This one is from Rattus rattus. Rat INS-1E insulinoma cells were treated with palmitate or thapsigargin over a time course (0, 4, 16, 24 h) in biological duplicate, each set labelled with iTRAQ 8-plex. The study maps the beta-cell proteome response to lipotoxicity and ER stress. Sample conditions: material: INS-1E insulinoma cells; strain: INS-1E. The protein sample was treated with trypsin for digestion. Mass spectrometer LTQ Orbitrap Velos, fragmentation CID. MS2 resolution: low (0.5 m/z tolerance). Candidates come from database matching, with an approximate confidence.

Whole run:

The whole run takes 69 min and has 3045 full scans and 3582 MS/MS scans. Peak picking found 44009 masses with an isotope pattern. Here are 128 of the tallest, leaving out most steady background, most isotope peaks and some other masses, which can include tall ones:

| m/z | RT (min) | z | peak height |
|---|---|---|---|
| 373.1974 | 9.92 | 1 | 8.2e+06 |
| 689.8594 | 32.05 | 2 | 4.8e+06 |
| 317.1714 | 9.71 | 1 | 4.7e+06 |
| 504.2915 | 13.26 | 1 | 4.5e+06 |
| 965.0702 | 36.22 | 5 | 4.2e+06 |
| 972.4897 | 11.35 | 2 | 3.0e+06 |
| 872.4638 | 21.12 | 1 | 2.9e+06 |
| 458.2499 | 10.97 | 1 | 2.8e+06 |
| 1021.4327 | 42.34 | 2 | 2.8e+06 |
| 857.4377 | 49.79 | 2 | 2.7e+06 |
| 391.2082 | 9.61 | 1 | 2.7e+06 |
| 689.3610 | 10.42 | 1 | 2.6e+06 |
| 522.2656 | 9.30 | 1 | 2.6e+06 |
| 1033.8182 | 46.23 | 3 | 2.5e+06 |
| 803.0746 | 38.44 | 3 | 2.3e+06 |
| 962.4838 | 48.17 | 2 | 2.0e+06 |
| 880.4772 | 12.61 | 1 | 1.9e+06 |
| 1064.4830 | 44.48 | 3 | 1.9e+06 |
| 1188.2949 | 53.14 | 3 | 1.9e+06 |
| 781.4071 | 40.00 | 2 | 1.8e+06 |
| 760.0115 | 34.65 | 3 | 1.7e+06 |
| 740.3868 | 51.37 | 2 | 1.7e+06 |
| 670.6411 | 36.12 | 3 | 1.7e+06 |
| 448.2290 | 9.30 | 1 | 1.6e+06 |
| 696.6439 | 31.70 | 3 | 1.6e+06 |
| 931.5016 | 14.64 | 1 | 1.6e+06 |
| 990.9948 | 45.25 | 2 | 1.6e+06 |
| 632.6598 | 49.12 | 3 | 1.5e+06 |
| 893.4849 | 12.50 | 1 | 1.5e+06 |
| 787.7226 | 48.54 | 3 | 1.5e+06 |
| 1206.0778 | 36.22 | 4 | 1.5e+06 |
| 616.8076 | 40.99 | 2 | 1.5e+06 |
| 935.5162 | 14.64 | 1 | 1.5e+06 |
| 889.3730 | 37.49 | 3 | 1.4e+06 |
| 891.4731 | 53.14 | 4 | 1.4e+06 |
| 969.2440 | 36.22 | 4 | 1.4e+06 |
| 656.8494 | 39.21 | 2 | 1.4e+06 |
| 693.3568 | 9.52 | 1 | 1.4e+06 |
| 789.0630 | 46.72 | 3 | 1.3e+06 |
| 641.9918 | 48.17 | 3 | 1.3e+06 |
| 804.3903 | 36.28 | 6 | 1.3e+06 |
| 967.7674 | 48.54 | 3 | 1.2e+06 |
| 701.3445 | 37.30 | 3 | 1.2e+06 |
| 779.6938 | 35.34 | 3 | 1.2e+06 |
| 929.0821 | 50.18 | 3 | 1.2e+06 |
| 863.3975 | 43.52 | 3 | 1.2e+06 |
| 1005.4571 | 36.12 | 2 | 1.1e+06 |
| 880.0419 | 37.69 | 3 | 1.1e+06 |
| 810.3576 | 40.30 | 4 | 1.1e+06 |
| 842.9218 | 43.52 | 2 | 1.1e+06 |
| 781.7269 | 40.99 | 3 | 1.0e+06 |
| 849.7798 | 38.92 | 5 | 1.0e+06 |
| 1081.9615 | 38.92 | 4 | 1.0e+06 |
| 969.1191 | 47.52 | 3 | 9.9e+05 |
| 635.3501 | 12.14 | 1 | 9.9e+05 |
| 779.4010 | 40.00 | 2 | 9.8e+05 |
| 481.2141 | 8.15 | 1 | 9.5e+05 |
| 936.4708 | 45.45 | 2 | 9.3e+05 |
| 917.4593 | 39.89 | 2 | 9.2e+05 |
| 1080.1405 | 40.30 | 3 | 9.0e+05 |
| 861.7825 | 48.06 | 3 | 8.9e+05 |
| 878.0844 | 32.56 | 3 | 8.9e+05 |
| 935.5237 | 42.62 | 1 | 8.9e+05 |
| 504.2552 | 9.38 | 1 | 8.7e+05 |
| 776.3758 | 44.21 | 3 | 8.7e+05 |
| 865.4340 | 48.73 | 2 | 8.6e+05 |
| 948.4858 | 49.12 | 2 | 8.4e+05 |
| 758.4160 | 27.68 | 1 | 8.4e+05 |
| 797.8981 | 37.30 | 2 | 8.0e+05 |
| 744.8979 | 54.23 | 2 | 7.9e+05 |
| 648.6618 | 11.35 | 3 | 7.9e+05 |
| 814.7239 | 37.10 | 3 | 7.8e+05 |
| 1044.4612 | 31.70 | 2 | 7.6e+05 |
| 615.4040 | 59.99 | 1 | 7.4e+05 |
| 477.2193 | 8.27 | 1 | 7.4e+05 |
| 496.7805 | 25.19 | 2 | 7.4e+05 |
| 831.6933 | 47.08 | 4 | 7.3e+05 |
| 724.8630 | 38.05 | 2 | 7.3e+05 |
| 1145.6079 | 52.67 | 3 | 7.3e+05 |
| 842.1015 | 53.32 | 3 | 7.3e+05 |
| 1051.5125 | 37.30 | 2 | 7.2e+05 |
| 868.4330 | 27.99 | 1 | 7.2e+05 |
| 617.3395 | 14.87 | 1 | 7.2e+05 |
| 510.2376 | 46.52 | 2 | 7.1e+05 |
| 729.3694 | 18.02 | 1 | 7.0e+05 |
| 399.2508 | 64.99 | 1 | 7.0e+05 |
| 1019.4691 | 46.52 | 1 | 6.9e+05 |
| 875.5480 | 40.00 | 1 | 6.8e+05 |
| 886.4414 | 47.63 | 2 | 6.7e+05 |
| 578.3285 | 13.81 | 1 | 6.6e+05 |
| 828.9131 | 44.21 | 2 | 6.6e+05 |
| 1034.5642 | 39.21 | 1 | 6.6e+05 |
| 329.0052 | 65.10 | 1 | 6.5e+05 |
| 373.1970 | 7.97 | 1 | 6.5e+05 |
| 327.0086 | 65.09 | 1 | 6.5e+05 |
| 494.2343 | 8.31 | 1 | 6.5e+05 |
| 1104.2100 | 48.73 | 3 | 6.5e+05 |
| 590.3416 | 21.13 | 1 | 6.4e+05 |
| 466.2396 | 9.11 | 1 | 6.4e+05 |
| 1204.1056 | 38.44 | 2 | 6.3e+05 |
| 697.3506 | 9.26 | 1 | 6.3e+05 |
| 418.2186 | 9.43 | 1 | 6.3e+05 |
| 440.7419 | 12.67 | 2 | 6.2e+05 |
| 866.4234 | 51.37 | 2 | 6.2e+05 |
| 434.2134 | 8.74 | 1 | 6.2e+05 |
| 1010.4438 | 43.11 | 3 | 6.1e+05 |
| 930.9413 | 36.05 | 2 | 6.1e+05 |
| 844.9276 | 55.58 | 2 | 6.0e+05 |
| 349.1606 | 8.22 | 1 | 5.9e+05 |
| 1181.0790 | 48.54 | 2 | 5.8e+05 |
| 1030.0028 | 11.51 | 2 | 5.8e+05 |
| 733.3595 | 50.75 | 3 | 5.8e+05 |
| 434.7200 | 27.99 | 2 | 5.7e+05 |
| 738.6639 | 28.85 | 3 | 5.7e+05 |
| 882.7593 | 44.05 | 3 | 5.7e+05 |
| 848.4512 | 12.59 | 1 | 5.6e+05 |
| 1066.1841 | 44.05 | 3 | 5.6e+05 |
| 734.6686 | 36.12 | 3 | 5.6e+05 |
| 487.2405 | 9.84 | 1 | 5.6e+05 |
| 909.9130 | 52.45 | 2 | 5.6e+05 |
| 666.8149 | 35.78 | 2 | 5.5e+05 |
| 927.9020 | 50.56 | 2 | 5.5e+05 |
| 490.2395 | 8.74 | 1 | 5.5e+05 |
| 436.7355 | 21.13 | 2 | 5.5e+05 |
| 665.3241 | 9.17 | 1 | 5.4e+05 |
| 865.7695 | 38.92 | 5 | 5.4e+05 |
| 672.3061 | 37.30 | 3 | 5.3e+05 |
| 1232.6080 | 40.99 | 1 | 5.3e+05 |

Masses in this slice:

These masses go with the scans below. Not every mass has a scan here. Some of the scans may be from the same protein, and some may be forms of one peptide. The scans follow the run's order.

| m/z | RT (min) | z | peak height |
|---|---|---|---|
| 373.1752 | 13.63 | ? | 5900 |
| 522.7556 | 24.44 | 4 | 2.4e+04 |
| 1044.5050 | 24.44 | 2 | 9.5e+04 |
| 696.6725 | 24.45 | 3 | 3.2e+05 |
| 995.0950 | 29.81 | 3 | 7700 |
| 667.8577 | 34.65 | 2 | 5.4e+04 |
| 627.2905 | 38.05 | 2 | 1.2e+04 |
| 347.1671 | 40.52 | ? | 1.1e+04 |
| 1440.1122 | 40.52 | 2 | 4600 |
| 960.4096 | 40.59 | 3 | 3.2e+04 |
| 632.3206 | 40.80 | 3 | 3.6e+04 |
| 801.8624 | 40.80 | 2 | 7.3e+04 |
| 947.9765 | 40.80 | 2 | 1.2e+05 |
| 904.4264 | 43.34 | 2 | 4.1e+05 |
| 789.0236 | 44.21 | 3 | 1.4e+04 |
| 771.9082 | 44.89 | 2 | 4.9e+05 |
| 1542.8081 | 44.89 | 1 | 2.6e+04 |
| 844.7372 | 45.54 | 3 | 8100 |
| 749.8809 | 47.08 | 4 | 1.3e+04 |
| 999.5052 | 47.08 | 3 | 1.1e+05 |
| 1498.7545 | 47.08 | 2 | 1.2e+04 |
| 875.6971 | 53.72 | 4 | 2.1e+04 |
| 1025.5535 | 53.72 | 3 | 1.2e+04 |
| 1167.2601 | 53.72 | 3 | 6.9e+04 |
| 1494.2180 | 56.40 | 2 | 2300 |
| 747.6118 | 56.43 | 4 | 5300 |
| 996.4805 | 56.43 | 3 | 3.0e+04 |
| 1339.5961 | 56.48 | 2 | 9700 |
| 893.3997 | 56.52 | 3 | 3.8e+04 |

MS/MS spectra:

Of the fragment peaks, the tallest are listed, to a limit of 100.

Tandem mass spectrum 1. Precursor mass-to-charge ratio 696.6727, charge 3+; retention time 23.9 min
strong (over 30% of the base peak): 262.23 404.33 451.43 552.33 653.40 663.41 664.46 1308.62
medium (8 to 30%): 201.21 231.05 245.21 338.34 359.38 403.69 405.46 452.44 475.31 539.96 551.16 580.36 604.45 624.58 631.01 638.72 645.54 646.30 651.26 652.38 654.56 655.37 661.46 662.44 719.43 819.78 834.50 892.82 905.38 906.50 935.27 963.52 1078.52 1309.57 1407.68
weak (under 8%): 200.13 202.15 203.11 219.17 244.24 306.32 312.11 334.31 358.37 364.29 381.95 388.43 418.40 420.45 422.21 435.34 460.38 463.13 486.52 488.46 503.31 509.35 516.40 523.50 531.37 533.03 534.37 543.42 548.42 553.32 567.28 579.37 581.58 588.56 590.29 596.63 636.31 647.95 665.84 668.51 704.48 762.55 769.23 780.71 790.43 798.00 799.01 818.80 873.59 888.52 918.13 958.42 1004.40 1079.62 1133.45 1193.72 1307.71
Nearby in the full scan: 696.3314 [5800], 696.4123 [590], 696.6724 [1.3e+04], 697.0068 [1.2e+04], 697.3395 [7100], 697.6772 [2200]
Marked peaks: y1 451.43 | y2 552.33 | b1 404.33 | b2 475.31 | b3 604.45 | b4 719.43 | b5 834.50 | b6 963.52 | b7 1078.52 | b7^2 539.96 | b8 1193.72 | b9 1308.62 | b10 1407.68 | b10^2 704.48 | b12^2 819.78 | y4-H2O 762.55 | b1 M+1 405.46 | y1 M+1 452.44 | y2 M+1 553.32 | b7 M+1 1079.62 | b9 M+1 1309.57
Matches:
1. (+304.21)-VAEDDEDDDVETK(+304.21) (prob. 0.99)

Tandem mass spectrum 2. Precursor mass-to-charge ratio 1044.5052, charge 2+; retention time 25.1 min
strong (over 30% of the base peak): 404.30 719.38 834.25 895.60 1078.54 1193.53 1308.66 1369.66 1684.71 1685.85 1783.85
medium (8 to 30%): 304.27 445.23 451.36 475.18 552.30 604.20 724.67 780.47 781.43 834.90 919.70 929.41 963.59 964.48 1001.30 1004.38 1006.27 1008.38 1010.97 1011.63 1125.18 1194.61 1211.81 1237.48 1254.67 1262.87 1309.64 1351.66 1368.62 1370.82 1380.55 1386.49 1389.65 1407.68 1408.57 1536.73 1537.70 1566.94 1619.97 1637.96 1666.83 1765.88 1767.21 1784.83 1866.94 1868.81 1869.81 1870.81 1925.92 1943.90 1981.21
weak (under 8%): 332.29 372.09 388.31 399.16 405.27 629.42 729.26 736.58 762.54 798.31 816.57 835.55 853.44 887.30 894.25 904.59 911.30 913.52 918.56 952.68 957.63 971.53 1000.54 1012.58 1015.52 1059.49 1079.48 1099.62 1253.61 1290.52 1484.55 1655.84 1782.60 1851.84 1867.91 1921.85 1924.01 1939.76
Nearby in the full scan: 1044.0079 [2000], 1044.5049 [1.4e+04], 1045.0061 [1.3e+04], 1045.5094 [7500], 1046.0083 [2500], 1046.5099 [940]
Same neutral mass as scan 1, at another charge. The peaks in common include scan 1's b4, b6, b7, b8, b9, b10, y1 and y2.
Marked peaks: y1 451.36 | y2 552.30 | y4 780.47 | y5 895.60 | y8 1254.67 | y9 1369.66 | y10 1484.55 | y12 1684.71 | b1 404.30 | b4 719.38 | b6 963.59 | b7 1078.54 | b8 1193.53 | b9 1308.66 | b10 1407.68 | b11 1536.73 | y4-H2O 762.54 | y9-H2O 1351.66 | y12-H2O 1666.83 | b5-H2O 816.57 | b9-H2O 1290.52 | b10-H2O 1389.65 | b1 M+1 405.27 | y4 M+1 781.43 | b6 M+1 964.48 | b7 M+1 1079.48 | b8 M+1 1194.61 | b9 M+1 1309.64 | y9 M+1 1370.82 | b10 M+1 1408.57 | b11 M+1 1537.70 | y12 M+1 1685.85
Matches:
1. (+304.21)-VAEDDEDDDVETK(+304.21) (prob. 0.99)

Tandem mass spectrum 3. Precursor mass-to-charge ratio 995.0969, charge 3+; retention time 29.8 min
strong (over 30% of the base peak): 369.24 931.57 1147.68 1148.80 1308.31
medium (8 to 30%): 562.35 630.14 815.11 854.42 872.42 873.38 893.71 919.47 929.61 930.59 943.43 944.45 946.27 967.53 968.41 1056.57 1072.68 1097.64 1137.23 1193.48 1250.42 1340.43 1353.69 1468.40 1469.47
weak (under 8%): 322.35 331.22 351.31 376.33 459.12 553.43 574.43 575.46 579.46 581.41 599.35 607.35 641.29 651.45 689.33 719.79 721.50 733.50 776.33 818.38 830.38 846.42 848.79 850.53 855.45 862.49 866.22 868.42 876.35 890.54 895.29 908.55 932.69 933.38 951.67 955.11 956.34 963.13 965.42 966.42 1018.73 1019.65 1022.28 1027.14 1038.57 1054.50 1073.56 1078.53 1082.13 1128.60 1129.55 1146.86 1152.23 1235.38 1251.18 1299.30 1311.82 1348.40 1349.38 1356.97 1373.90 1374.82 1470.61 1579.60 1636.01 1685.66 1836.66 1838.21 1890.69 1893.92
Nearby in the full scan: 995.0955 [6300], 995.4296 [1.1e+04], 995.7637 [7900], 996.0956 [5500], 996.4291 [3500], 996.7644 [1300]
Marked peaks: y3 369.24 | y5 599.35 | y8 872.42 | y9 943.43 | y10 1072.68 | y16 1836.66 | y18^2 1027.14 | b1 376.33 | b3 562.35 | b6 931.57 | b7 1018.73 | b16^2 1056.57 | b19^2 1193.48 | b20^2 1250.42 | b21^2 1308.31 | y8-H2O 854.42 | y10-H2O 1054.50 | y20^2 or b8 1147.68 | y8 M+1 873.38 | b6 M+1 932.69 | y9 M+1 944.45 | b7 M+1 1019.65 | y10 M+1 1073.56
Matches:
1. (+304.21)-AGEQQLSEPEDM(+15.99)EM(+15.99)EAGDTDDPPR (prob. 0.99)

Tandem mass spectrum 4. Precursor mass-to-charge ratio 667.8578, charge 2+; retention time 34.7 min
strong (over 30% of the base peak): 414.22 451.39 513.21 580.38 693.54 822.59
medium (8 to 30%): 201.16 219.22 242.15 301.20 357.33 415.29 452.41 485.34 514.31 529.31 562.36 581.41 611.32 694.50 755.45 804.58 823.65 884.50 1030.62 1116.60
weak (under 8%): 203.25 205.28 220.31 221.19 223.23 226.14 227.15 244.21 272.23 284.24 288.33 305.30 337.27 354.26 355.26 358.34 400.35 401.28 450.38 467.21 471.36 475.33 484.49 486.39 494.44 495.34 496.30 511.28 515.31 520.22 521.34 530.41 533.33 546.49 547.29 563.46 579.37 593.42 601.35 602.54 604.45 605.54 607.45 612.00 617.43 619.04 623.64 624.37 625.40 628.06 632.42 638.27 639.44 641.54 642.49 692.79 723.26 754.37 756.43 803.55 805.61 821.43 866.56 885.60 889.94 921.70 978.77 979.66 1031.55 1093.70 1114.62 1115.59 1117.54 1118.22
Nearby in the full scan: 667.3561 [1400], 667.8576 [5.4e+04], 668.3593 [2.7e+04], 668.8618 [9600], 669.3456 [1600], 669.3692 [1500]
Marked peaks: y1 451.39 | y2 580.38 | y3 693.54 | y4 822.59 | y5 921.70 | y7 1093.70 | y8^2 611.32 | b2 242.15 | b3 357.33 | b4 414.22 | b5 513.21 | b6 642.49 | b7 755.45 | b8 884.50 | y2-H2O 562.36 | y4-H2O 804.58 | b5-H2O 495.34 | b6-H2O 624.37 | b8-H2O 866.56 | a5 485.34 | b3 M+1 358.34 | b4 M+1 415.29 | y1 M+1 452.41 | b5 M+1 514.31 | y2 M+1 581.41 | y3 M+1 694.50 | b7 M+1 756.43 | y4 M+1 823.65 | b8 M+1 885.60
Matches:
1. (+42.01)-AQDGVELEK(+304.21) (prob. 0.99)

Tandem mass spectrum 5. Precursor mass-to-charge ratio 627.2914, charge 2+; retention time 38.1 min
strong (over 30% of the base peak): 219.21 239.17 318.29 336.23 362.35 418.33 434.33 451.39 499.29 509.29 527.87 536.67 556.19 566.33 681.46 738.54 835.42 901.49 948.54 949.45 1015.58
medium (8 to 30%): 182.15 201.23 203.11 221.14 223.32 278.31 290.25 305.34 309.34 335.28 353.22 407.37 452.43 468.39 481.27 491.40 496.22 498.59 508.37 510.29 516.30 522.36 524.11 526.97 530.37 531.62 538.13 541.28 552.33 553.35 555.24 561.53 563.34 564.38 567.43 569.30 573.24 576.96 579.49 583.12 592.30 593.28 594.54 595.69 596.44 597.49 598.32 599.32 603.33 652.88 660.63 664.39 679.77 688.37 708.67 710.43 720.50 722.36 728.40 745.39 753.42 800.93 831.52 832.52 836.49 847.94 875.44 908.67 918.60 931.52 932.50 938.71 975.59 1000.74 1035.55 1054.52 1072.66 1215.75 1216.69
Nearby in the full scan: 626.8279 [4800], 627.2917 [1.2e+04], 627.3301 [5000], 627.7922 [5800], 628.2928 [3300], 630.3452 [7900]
Marked peaks: y1 182.15 | y2 239.17 | y3 353.22 | y4 516.30 | y5 573.24 | y6 688.37 | y7 745.39 | b1 362.35 | b2 509.29 | b3 566.33 | b4 681.46 | b5 738.54 | b6 901.49 | b7 1015.58 | b8 1072.66 | y2-H2O 221.14 | y8-NH3 875.44 | b2-H2O 491.40 | b5-H2O 720.50 | b8-H2O 1054.52 | b2 M+1 510.29
Matches:
1. (+304.21)-GFGDGYNGY (prob. 0.99)

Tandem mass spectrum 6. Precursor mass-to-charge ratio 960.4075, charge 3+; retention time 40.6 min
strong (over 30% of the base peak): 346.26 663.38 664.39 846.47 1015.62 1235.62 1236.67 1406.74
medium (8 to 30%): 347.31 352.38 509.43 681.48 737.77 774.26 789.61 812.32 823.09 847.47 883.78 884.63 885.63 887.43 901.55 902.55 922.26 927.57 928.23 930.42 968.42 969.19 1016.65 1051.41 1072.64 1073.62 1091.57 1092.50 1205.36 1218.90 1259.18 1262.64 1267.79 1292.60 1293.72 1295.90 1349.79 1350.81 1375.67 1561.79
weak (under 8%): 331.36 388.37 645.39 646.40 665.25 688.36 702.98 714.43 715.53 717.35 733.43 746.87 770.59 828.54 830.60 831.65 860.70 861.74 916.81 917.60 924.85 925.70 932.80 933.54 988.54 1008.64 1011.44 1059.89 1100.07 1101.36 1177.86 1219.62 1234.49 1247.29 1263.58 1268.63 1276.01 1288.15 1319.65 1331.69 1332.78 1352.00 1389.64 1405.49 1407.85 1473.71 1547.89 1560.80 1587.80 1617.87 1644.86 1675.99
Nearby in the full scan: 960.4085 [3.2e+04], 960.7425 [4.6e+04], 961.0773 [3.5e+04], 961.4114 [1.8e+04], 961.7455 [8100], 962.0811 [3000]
Against scan 5, the neutral mass is about 1625.63 Da heavier. Recurring here: that scan's b4, b6, b7 and b8.
Marked peaks: y4 346.26 | y7 663.38 | y9 887.43 | y11 1091.57 | y13 1262.64 | y14 1319.65 | y16 1473.71 | y16^2 737.77 | y18 1587.80 | y19 1644.86 | y19^2 823.09 | b4 681.48 | b6 901.55 | b7 1015.62 | b8 1072.64 | b9 1235.62 | b10 1292.60 | b11 1349.79 | b12 1406.74 | b14 1560.80 | b15 1617.87 | b18^2 968.42 | b24^2 1267.79 | y7-H2O 645.39 | y10-H3PO4 846.47 | y16-H3PO4 1375.67 | b11-H2O 1331.69 | b11-NH3 1332.78 | b24-H3PO4^2 1218.90 | b25-H3PO4^2 1247.29 | b2 or y5 509.43 | p-H3PO4^3 928.23 | y7 M+1 664.39 | b6 M+1 902.55 | b7 M+1 1016.65 | b8 M+1 1073.62 | y11 M+1 1092.50 | b9 M+1 1236.67 | y13 M+1 1263.58 | b10 M+1 1293.72 | b11 M+1 1350.81 | b12 M+1 1407.85
Matches:
1. (+304.21)-GFGDGYNGYGGGPGGGNFGGS(+79.97)PGYGGGR (prob. 0.95)

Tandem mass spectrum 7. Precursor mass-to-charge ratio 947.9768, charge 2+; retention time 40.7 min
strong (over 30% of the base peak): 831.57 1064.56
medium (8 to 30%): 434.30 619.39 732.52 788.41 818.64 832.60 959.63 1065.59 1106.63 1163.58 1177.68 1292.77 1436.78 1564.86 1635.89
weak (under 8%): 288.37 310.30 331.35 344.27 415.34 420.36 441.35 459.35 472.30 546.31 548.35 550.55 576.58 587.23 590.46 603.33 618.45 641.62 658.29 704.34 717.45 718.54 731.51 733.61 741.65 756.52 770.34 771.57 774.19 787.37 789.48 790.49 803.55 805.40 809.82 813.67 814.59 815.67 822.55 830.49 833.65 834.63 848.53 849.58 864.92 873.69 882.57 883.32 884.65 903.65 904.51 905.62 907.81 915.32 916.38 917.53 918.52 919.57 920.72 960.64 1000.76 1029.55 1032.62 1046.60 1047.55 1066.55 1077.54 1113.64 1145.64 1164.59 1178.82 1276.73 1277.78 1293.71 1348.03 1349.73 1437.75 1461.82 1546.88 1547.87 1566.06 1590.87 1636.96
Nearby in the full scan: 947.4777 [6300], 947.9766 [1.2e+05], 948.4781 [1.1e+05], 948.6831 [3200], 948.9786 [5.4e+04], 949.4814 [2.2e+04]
Marked peaks: y3 331.35 | y4 459.35 | y5 546.31 | y6 603.33 | y10 1064.56 | y11 1163.58 | y12 1276.73 | y14 1461.82 | b1 434.30 | b2 548.35 | b3 619.39 | b4 732.52 | b5 831.57 | b6 959.63 | b7 1106.63 | b8 1177.68 | b9 1292.77 | b10 1349.73 | b11 1436.78 | b12 1564.86 | b13 1635.89 | y4-H2O 441.35 | y9-H2O 918.52 | y10-H2O 1046.60 | y11-H2O 1145.64 | b5-H2O 813.67 | b5-NH3 814.59 | b12-H2O 1546.88 | a5 803.55 | b4 M+1 733.61 | b5 M+1 832.60 | y9-H2O M+1 919.57 | b6 M+1 960.64 | y10 M+1 1065.59 | y11 M+1 1164.59 | b8 M+1 1178.82 | y12 M+1 1277.78 | b9 M+1 1293.71 | b11 M+1 1437.75 | b12 M+1 1566.06 | b13 M+1 1636.96
Matches:
1. (+304.21)-ENALVQM(+15.99)ADGSQAQL (prob. 0.99)

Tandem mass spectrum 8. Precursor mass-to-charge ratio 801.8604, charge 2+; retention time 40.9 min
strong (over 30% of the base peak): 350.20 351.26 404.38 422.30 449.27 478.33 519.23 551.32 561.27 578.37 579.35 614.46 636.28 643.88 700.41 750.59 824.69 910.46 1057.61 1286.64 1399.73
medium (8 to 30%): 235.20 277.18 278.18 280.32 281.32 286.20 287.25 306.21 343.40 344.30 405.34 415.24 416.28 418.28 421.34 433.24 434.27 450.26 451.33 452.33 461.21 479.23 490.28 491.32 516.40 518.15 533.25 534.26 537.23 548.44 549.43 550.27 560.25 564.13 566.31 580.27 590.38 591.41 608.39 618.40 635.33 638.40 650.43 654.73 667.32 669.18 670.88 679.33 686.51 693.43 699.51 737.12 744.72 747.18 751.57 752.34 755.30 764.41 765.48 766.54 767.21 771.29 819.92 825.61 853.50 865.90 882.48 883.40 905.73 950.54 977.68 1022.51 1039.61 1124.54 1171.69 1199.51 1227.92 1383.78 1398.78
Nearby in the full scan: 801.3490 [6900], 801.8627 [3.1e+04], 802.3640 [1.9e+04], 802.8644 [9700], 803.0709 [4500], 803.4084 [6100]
Marked peaks: y6 693.43 | y7 853.50 | y10 1199.51 | b1 404.38 | b3 679.33 | b4 750.59 | b5 910.46 | b6 1057.61 | b7 1171.69 | b8 1286.64 | b9 1399.73 | y4-NH3 415.24 | y9-NH3 1022.51 | y9 or b6-H2O 1039.61 | b1 M+1 405.34 | b4 M+1 751.57
Matches:
1. (+304.21)-VC(+57.02)DAC(+57.02)FNDLQG (prob. 0.99)

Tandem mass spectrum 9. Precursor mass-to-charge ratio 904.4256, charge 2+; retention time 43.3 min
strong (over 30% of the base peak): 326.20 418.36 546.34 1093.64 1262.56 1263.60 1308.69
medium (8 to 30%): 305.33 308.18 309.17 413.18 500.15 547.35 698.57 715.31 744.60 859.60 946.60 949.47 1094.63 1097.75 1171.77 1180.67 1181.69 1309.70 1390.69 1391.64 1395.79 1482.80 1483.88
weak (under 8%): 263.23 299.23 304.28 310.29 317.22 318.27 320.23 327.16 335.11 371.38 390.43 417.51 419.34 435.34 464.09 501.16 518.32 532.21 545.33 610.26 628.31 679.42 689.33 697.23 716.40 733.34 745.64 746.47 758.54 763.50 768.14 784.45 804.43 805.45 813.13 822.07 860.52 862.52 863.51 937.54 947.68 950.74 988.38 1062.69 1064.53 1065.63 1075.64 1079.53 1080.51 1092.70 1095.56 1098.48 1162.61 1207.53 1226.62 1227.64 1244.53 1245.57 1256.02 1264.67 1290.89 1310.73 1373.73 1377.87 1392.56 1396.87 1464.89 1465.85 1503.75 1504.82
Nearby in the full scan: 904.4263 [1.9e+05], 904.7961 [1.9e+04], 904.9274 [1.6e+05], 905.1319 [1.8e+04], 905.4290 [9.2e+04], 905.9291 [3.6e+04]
Marked peaks: y2 326.20 | y3 413.18 | y4 500.15 | y5 628.31 | y6 715.31 | y7 862.52 | y8 949.47 | y9 1064.53 | y11 1262.56 | y12 1390.69 | b1 418.36 | b2 546.34 | b4 744.60 | b5 859.60 | b6 946.60 | b7 1093.64 | b8 1180.67 | b9 1308.69 | b10 1395.79 | b11 1482.80 | y2-H2O 308.18 | y5-H2O 610.26 | y6-H2O 697.23 | y11-H2O 1244.53 | y11-NH3 1245.57 | b7-H2O 1075.64 | b8-H2O 1162.61 | a1 390.43 | a2 518.32 | b1 M+1 419.34 | y4 M+1 501.16 | b2 M+1 547.35 | y6 M+1 716.40 | b4 M+1 745.64 | b5 M+1 860.52 | y7 M+1 863.51 | b6 M+1 947.68 | b7 M+1 1094.63 | b8 M+1 1181.69 | y11 M+1 1263.60 | b9 M+1 1309.70 | y12 M+1 1391.64 | b10 M+1 1396.87 | b11 M+1 1483.88
Matches:
1. (+304.21)-LQPTDSFSQSSC(+57.02)F (prob. 0.99)

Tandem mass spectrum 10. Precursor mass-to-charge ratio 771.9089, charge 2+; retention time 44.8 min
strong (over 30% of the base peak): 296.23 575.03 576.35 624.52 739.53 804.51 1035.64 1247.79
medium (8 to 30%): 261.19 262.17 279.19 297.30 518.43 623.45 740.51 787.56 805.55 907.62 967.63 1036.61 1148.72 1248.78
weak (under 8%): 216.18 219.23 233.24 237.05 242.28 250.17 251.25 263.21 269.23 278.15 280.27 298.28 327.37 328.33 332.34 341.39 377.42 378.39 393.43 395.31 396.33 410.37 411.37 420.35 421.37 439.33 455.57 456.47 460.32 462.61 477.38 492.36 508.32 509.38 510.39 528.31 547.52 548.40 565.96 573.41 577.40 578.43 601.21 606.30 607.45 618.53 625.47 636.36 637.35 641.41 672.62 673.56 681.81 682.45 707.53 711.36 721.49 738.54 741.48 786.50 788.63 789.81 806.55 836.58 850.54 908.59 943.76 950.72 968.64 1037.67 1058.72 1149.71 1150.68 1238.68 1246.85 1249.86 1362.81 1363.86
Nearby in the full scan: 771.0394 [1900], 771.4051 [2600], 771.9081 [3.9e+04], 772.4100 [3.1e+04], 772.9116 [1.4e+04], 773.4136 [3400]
Marked peaks: y2 296.23 | y3 395.31 | y4 508.32 | y5 636.36 | y7 804.51 | y8 967.63 | b1 420.35 | b2 477.38 | b3 576.35 | b4 739.53 | b5 836.58 | b6 907.62 | b7 1035.64 | b8 1148.72 | b9 1247.79 | y2-H2O 278.15 | y2-NH3 279.19 | y7-H2O 786.50 | y7-NH3 787.56 | b2-NH3 460.32 | b4-H2O 721.49 | a3 548.40 | b1 M+1 421.37 | b3 M+1 577.40 | y5 M+1 637.35 | b4 M+1 740.51 | y7-NH3 M+1 788.63 | y7 M+1 805.55 | b6 M+1 908.59 | y8 M+1 968.64 | b7 M+1 1036.61 | b8 M+1 1149.71 | b9 M+1 1248.78
Matches:
1. (+304.21)-DGVYPAQLVNY (prob. 0.99)

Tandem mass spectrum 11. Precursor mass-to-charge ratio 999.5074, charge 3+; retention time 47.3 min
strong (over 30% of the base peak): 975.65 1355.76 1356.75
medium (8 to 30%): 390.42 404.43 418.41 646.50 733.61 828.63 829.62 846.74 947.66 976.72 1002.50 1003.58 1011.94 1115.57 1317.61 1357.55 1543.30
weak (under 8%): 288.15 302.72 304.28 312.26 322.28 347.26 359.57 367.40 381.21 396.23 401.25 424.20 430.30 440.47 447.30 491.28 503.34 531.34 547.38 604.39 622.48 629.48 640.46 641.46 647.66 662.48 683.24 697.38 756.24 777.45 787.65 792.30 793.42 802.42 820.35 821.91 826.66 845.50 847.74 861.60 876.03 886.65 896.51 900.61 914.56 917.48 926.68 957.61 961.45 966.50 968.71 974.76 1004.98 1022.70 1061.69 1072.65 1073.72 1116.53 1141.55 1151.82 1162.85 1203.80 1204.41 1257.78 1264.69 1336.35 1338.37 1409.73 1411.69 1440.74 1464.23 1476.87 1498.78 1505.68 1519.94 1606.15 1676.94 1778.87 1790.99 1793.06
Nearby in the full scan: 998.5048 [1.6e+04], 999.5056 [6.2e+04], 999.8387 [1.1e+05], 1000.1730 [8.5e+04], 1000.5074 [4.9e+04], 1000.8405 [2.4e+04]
Marked peaks: y3 347.26 | y5 547.38 | y6 662.48 | y9 1002.50 | y10 1115.57 | y18^2 914.56 | y20^2 1011.94 | b1 418.41 | b2 531.34 | b3 646.50 | b4 733.61 | b6 975.65 | b7 1072.65 | b10 1355.76 | b5-H2O 828.63 | b6-H2O 957.61 | b8-H2O 1151.82 | a1 390.42 | a6 947.66 | b3 M+1 647.66 | b6 M+1 976.72 | b7 M+1 1073.72 | y10 M+1 1116.53 | b10 M+1 1356.75
Matches:
1. (+304.21)-LLDSLEPPGEPGPSTSIPENDTVDGR (prob. 0.99)

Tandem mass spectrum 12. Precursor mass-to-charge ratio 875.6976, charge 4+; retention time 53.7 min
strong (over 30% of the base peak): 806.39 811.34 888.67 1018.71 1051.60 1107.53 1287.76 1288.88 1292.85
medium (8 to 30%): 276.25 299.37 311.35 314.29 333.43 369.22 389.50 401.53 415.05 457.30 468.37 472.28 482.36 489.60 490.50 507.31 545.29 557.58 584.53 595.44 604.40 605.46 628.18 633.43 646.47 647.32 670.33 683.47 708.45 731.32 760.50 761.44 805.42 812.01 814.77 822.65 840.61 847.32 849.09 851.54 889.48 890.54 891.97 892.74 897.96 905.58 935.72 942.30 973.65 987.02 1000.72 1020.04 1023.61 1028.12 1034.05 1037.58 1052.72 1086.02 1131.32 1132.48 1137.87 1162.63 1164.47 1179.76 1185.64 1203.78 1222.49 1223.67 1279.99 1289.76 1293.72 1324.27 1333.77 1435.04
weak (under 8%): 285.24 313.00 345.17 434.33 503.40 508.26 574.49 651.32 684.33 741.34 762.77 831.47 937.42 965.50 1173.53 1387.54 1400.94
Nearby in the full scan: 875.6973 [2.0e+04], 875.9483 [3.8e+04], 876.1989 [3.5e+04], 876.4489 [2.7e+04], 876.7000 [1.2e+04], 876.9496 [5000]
Marked peaks: y3 389.50 | y4 503.40 | y7 760.50 | y9 1051.60 | y10 1179.76 | y11 1292.85 | y20^2 1107.53 | b5 806.39 | b6 905.58 | b7 1018.71 | b10 1287.76 | b11 1435.04 | y10-NH3 1162.63 | b7-H2O 1000.72 | y8 or b15^2 888.67 | y7 M+1 761.44 | y9 M+1 1052.72 | b10 M+1 1288.88 | y11 M+1 1293.72
Matches:
1. (+304.21)-DGDDVVILGVFQGVGDPGYLQYQDAANTLR (prob. 0.99)

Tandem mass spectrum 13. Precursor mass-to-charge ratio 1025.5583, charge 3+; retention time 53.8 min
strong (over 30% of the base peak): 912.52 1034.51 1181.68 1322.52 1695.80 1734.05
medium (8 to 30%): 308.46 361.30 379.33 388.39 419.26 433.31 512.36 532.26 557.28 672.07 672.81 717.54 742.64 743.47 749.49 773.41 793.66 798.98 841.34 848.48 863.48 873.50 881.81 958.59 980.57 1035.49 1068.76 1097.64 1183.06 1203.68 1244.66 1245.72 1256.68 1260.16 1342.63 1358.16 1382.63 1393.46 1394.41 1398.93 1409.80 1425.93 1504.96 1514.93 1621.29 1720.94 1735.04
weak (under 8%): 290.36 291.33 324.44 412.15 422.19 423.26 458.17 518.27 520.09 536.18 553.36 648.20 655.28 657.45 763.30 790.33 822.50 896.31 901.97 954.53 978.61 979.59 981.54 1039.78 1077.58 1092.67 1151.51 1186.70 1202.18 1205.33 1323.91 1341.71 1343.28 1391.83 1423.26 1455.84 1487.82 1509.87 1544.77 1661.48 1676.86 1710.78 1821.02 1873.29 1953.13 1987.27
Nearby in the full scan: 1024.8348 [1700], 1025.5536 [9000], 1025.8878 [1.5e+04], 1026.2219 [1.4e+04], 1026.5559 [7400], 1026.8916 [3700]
Marked peaks: y5 557.28 | y7 743.47 | y10 1034.51 | y12 1244.66 | y13 1341.71 | y15 1455.84 | b1 433.31 | b2 532.26 | b4 742.64 | b8 1068.76 | b9 1181.68 | b11 1391.83 | b12 1504.96 | b14 1676.86 | b15 1734.05 | b22^2 1202.18 | b23^2 1260.16 | b26^2 1393.46 | y6-NH3 655.28 | y8-NH3 873.50 | b12-NH3 1487.82 | y10 M+1 1035.49 | y12 M+1 1245.72 | b15 M+1 1735.04
Matches:
1. (+304.21)-QVPLGPDGLPLLDGGPPLGSFADGPLDR (prob. 0.99)

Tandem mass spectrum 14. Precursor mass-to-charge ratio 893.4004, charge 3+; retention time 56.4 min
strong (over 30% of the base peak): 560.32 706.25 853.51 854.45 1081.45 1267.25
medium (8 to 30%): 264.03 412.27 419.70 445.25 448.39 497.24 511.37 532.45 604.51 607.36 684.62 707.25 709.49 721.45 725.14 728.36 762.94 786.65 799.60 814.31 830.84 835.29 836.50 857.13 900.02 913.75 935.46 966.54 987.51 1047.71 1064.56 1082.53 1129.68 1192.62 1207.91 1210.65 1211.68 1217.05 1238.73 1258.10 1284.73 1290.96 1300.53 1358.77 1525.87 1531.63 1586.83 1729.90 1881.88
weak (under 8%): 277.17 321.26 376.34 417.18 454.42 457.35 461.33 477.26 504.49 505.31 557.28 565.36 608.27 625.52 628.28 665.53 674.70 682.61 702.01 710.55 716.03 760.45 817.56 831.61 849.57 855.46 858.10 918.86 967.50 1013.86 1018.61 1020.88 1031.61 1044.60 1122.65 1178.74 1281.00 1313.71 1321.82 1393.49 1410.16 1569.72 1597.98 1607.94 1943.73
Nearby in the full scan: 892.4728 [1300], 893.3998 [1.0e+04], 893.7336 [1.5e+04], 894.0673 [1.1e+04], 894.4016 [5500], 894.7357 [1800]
Marked peaks: y6 706.25 | y7 853.51 | y8 966.54 | y9 1081.45 | y10 1210.65 | y13 1586.83 | b1 376.34 | b9 1321.82 | b11 1597.98 | b11^2 799.60 | b12^2 857.13 | b13^2 913.75 | b15^2 1044.60 | b18^2 1217.05 | y7-NH3 836.50 | y9-NH3 1064.56 | y10-H2O 1192.62 | y13-NH3 1569.72 | b4-H2O 665.53 | a8 1178.74 | y6 M+1 707.25 | y7 M+1 854.45 | y8 M+1 967.50 | y9 M+1 1082.53 | y10 M+1 1211.68
Matches:
1. (+304.21)-AVHADFFNDFEDLFDDDDVQ (prob. 0.99)

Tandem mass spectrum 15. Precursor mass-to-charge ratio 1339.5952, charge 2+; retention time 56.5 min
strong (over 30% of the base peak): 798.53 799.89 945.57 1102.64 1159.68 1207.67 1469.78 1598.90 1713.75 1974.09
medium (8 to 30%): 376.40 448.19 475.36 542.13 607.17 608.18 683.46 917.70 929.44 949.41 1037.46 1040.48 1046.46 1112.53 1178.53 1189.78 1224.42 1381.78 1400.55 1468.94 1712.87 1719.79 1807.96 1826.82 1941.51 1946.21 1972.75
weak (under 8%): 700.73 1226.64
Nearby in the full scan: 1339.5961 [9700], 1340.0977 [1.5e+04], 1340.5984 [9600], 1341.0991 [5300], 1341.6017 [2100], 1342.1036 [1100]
Marked peaks: y18^2 1102.64 | b1 376.40 | b2 475.36 | b4 683.46 | b5 798.53 | b6 945.57 | b10 1468.94 | b12 1712.87 | b17^2 1159.68 | y8-NH3 949.41 | b8-NH3 1189.78 | b13-H2O 1807.96 | a6 917.70 | a8 1178.53
Matches:
1. (+304.21)-AVHADFFNDFEDLFDDDDVQ (prob. 0.90)

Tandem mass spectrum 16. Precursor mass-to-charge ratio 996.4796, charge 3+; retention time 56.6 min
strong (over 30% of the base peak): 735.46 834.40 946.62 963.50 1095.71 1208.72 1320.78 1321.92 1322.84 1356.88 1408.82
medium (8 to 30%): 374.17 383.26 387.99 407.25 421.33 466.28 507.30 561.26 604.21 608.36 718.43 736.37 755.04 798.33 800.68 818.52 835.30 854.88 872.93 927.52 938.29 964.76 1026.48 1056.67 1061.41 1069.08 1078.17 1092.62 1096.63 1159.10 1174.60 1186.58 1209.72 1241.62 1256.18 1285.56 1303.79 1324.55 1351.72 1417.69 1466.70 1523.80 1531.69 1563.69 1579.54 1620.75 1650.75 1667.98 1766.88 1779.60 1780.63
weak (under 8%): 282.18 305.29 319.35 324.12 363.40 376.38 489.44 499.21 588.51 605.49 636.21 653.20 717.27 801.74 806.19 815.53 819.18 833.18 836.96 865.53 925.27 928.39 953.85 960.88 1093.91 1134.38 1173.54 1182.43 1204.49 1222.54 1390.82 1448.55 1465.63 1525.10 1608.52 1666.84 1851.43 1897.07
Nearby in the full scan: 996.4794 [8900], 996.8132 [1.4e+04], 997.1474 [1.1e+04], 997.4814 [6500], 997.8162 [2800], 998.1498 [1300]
Marked peaks: y3 363.40 | y6 735.46 | y7 834.40 | y8 963.50 | y9 1092.62 | y12 1465.63 | y13 1579.54 | y14 1666.84 | y15 1779.60 | b1 376.38 | b2 489.44 | b5 818.52 | b7 1095.71 | b8 1208.72 | b9 1321.92 | b10 1408.82 | b13 1766.88 | b19^2 1256.18 | b21^2 1356.88 | y6-H2O 717.27 | y6-NH3 718.43 | y10-NH3 1204.49 | y12-NH3 1448.55 | b5-H2O 800.68 | b9-H2O 1303.79 | b10-H2O 1390.82 | y16^2 or y8-NH3 946.62 | y6 M+1 736.37 | b5-H2O M+1 801.74 | y7 M+1 835.30 | b7 M+1 1096.63 | b8 M+1 1209.72 | b9 M+1 1322.84 | y15 M+1 1780.63
Matches:
1. (+304.21)-ALDTLYNIISNDEEEEVEENSTR (prob. 0.99)

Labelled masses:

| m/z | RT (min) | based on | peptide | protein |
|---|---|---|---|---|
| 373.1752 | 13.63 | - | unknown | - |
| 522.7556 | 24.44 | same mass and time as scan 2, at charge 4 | (+304.21)-VAEDDEDDDVETK(+304.21) | Ptma |
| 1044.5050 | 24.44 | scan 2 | (+304.21)-VAEDDEDDDVETK(+304.21) | Ptma |
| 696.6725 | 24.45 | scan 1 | (+304.21)-VAEDDEDDDVETK(+304.21) | Ptma |
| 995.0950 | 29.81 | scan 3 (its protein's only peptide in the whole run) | (+304.21)-AGEQQLSEPEDM(+15.99)EM(+15.99)EAGDTDDPPR | Usp7 (rests on one peptide) |
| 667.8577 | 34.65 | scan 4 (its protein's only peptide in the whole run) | (+42.01)-AQDGVELEK(+304.21) | Shfl (rests on one peptide) |
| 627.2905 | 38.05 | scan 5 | (+304.21)-GFGDGYNGY | Hnrnpa2b1 |
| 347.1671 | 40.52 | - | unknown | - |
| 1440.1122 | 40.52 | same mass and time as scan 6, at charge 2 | (+304.21)-GFGDGYNGYGGGPGGGNFGGS(+79.97)PGYGGGR | Hnrnpa2b1 |
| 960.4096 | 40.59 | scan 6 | (+304.21)-GFGDGYNGYGGGPGGGNFGGS(+79.97)PGYGGGR | Hnrnpa2b1 |
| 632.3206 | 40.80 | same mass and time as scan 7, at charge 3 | (+304.21)-ENALVQM(+15.99)ADGSQAQL | Ptbp1 |
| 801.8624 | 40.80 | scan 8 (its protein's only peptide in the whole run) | (+304.21)-VC(+57.02)DAC(+57.02)FNDLQG | Eea1 (rests on one peptide) |
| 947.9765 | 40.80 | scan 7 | (+304.21)-ENALVQM(+15.99)ADGSQAQL | Ptbp1 |
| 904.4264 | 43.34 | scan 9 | (+304.21)-LQPTDSFSQSSC(+57.02)F | Pbld |
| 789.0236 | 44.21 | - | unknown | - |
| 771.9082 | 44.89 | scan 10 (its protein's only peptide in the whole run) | (+304.21)-DGVYPAQLVNY | Hip1r (rests on one peptide) |
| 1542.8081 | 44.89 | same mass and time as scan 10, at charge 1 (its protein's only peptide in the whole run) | (+304.21)-DGVYPAQLVNY | Hip1r (rests on one peptide) |
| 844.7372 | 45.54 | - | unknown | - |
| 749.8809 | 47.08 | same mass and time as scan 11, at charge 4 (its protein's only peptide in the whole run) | (+304.21)-LLDSLEPPGEPGPSTSIPENDTVDGR | Tfg (rests on one peptide) |
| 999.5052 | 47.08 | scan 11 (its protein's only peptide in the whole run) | (+304.21)-LLDSLEPPGEPGPSTSIPENDTVDGR | Tfg (rests on one peptide) |
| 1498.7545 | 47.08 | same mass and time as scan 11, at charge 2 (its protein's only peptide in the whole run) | (+304.21)-LLDSLEPPGEPGPSTSIPENDTVDGR | Tfg (rests on one peptide) |
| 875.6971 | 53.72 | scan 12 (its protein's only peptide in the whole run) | (+304.21)-DGDDVVILGVFQGVGDPGYLQYQDAANTLR | Pdia4 (rests on one peptide) |
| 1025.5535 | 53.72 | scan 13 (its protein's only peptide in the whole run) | (+304.21)-QVPLGPDGLPLLDGGPPLGSFADGPLDR | Arvcf (rests on one peptide) |
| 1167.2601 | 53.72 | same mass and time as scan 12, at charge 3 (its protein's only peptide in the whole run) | (+304.21)-DGDDVVILGVFQGVGDPGYLQYQDAANTLR | Pdia4 (rests on one peptide) |
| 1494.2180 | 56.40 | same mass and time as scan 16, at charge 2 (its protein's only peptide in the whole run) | (+304.21)-ALDTLYNIISNDEEEEVEENSTR | Uso1 (rests on one peptide) |
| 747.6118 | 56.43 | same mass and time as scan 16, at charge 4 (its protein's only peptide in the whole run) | (+304.21)-ALDTLYNIISNDEEEEVEENSTR | Uso1 (rests on one peptide) |
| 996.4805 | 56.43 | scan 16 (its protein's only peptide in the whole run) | (+304.21)-ALDTLYNIISNDEEEEVEENSTR | Uso1 (rests on one peptide) |
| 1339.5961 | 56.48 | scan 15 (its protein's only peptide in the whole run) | (+304.21)-AVHADFFNDFEDLFDDDDVQ | Cops9 (rests on one peptide) |
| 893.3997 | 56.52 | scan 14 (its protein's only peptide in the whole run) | (+304.21)-AVHADFFNDFEDLFDDDDVQ | Cops9 (rests on one peptide) |

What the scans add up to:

- Scans 5 and 6: 2 peptides of Heterogeneous nuclear ribonucleoproteins A2/B1 (Hnrnpa2b1, A7VJC2, Rattus norvegicus). These scans cover residues 239-266 of its 353 residues.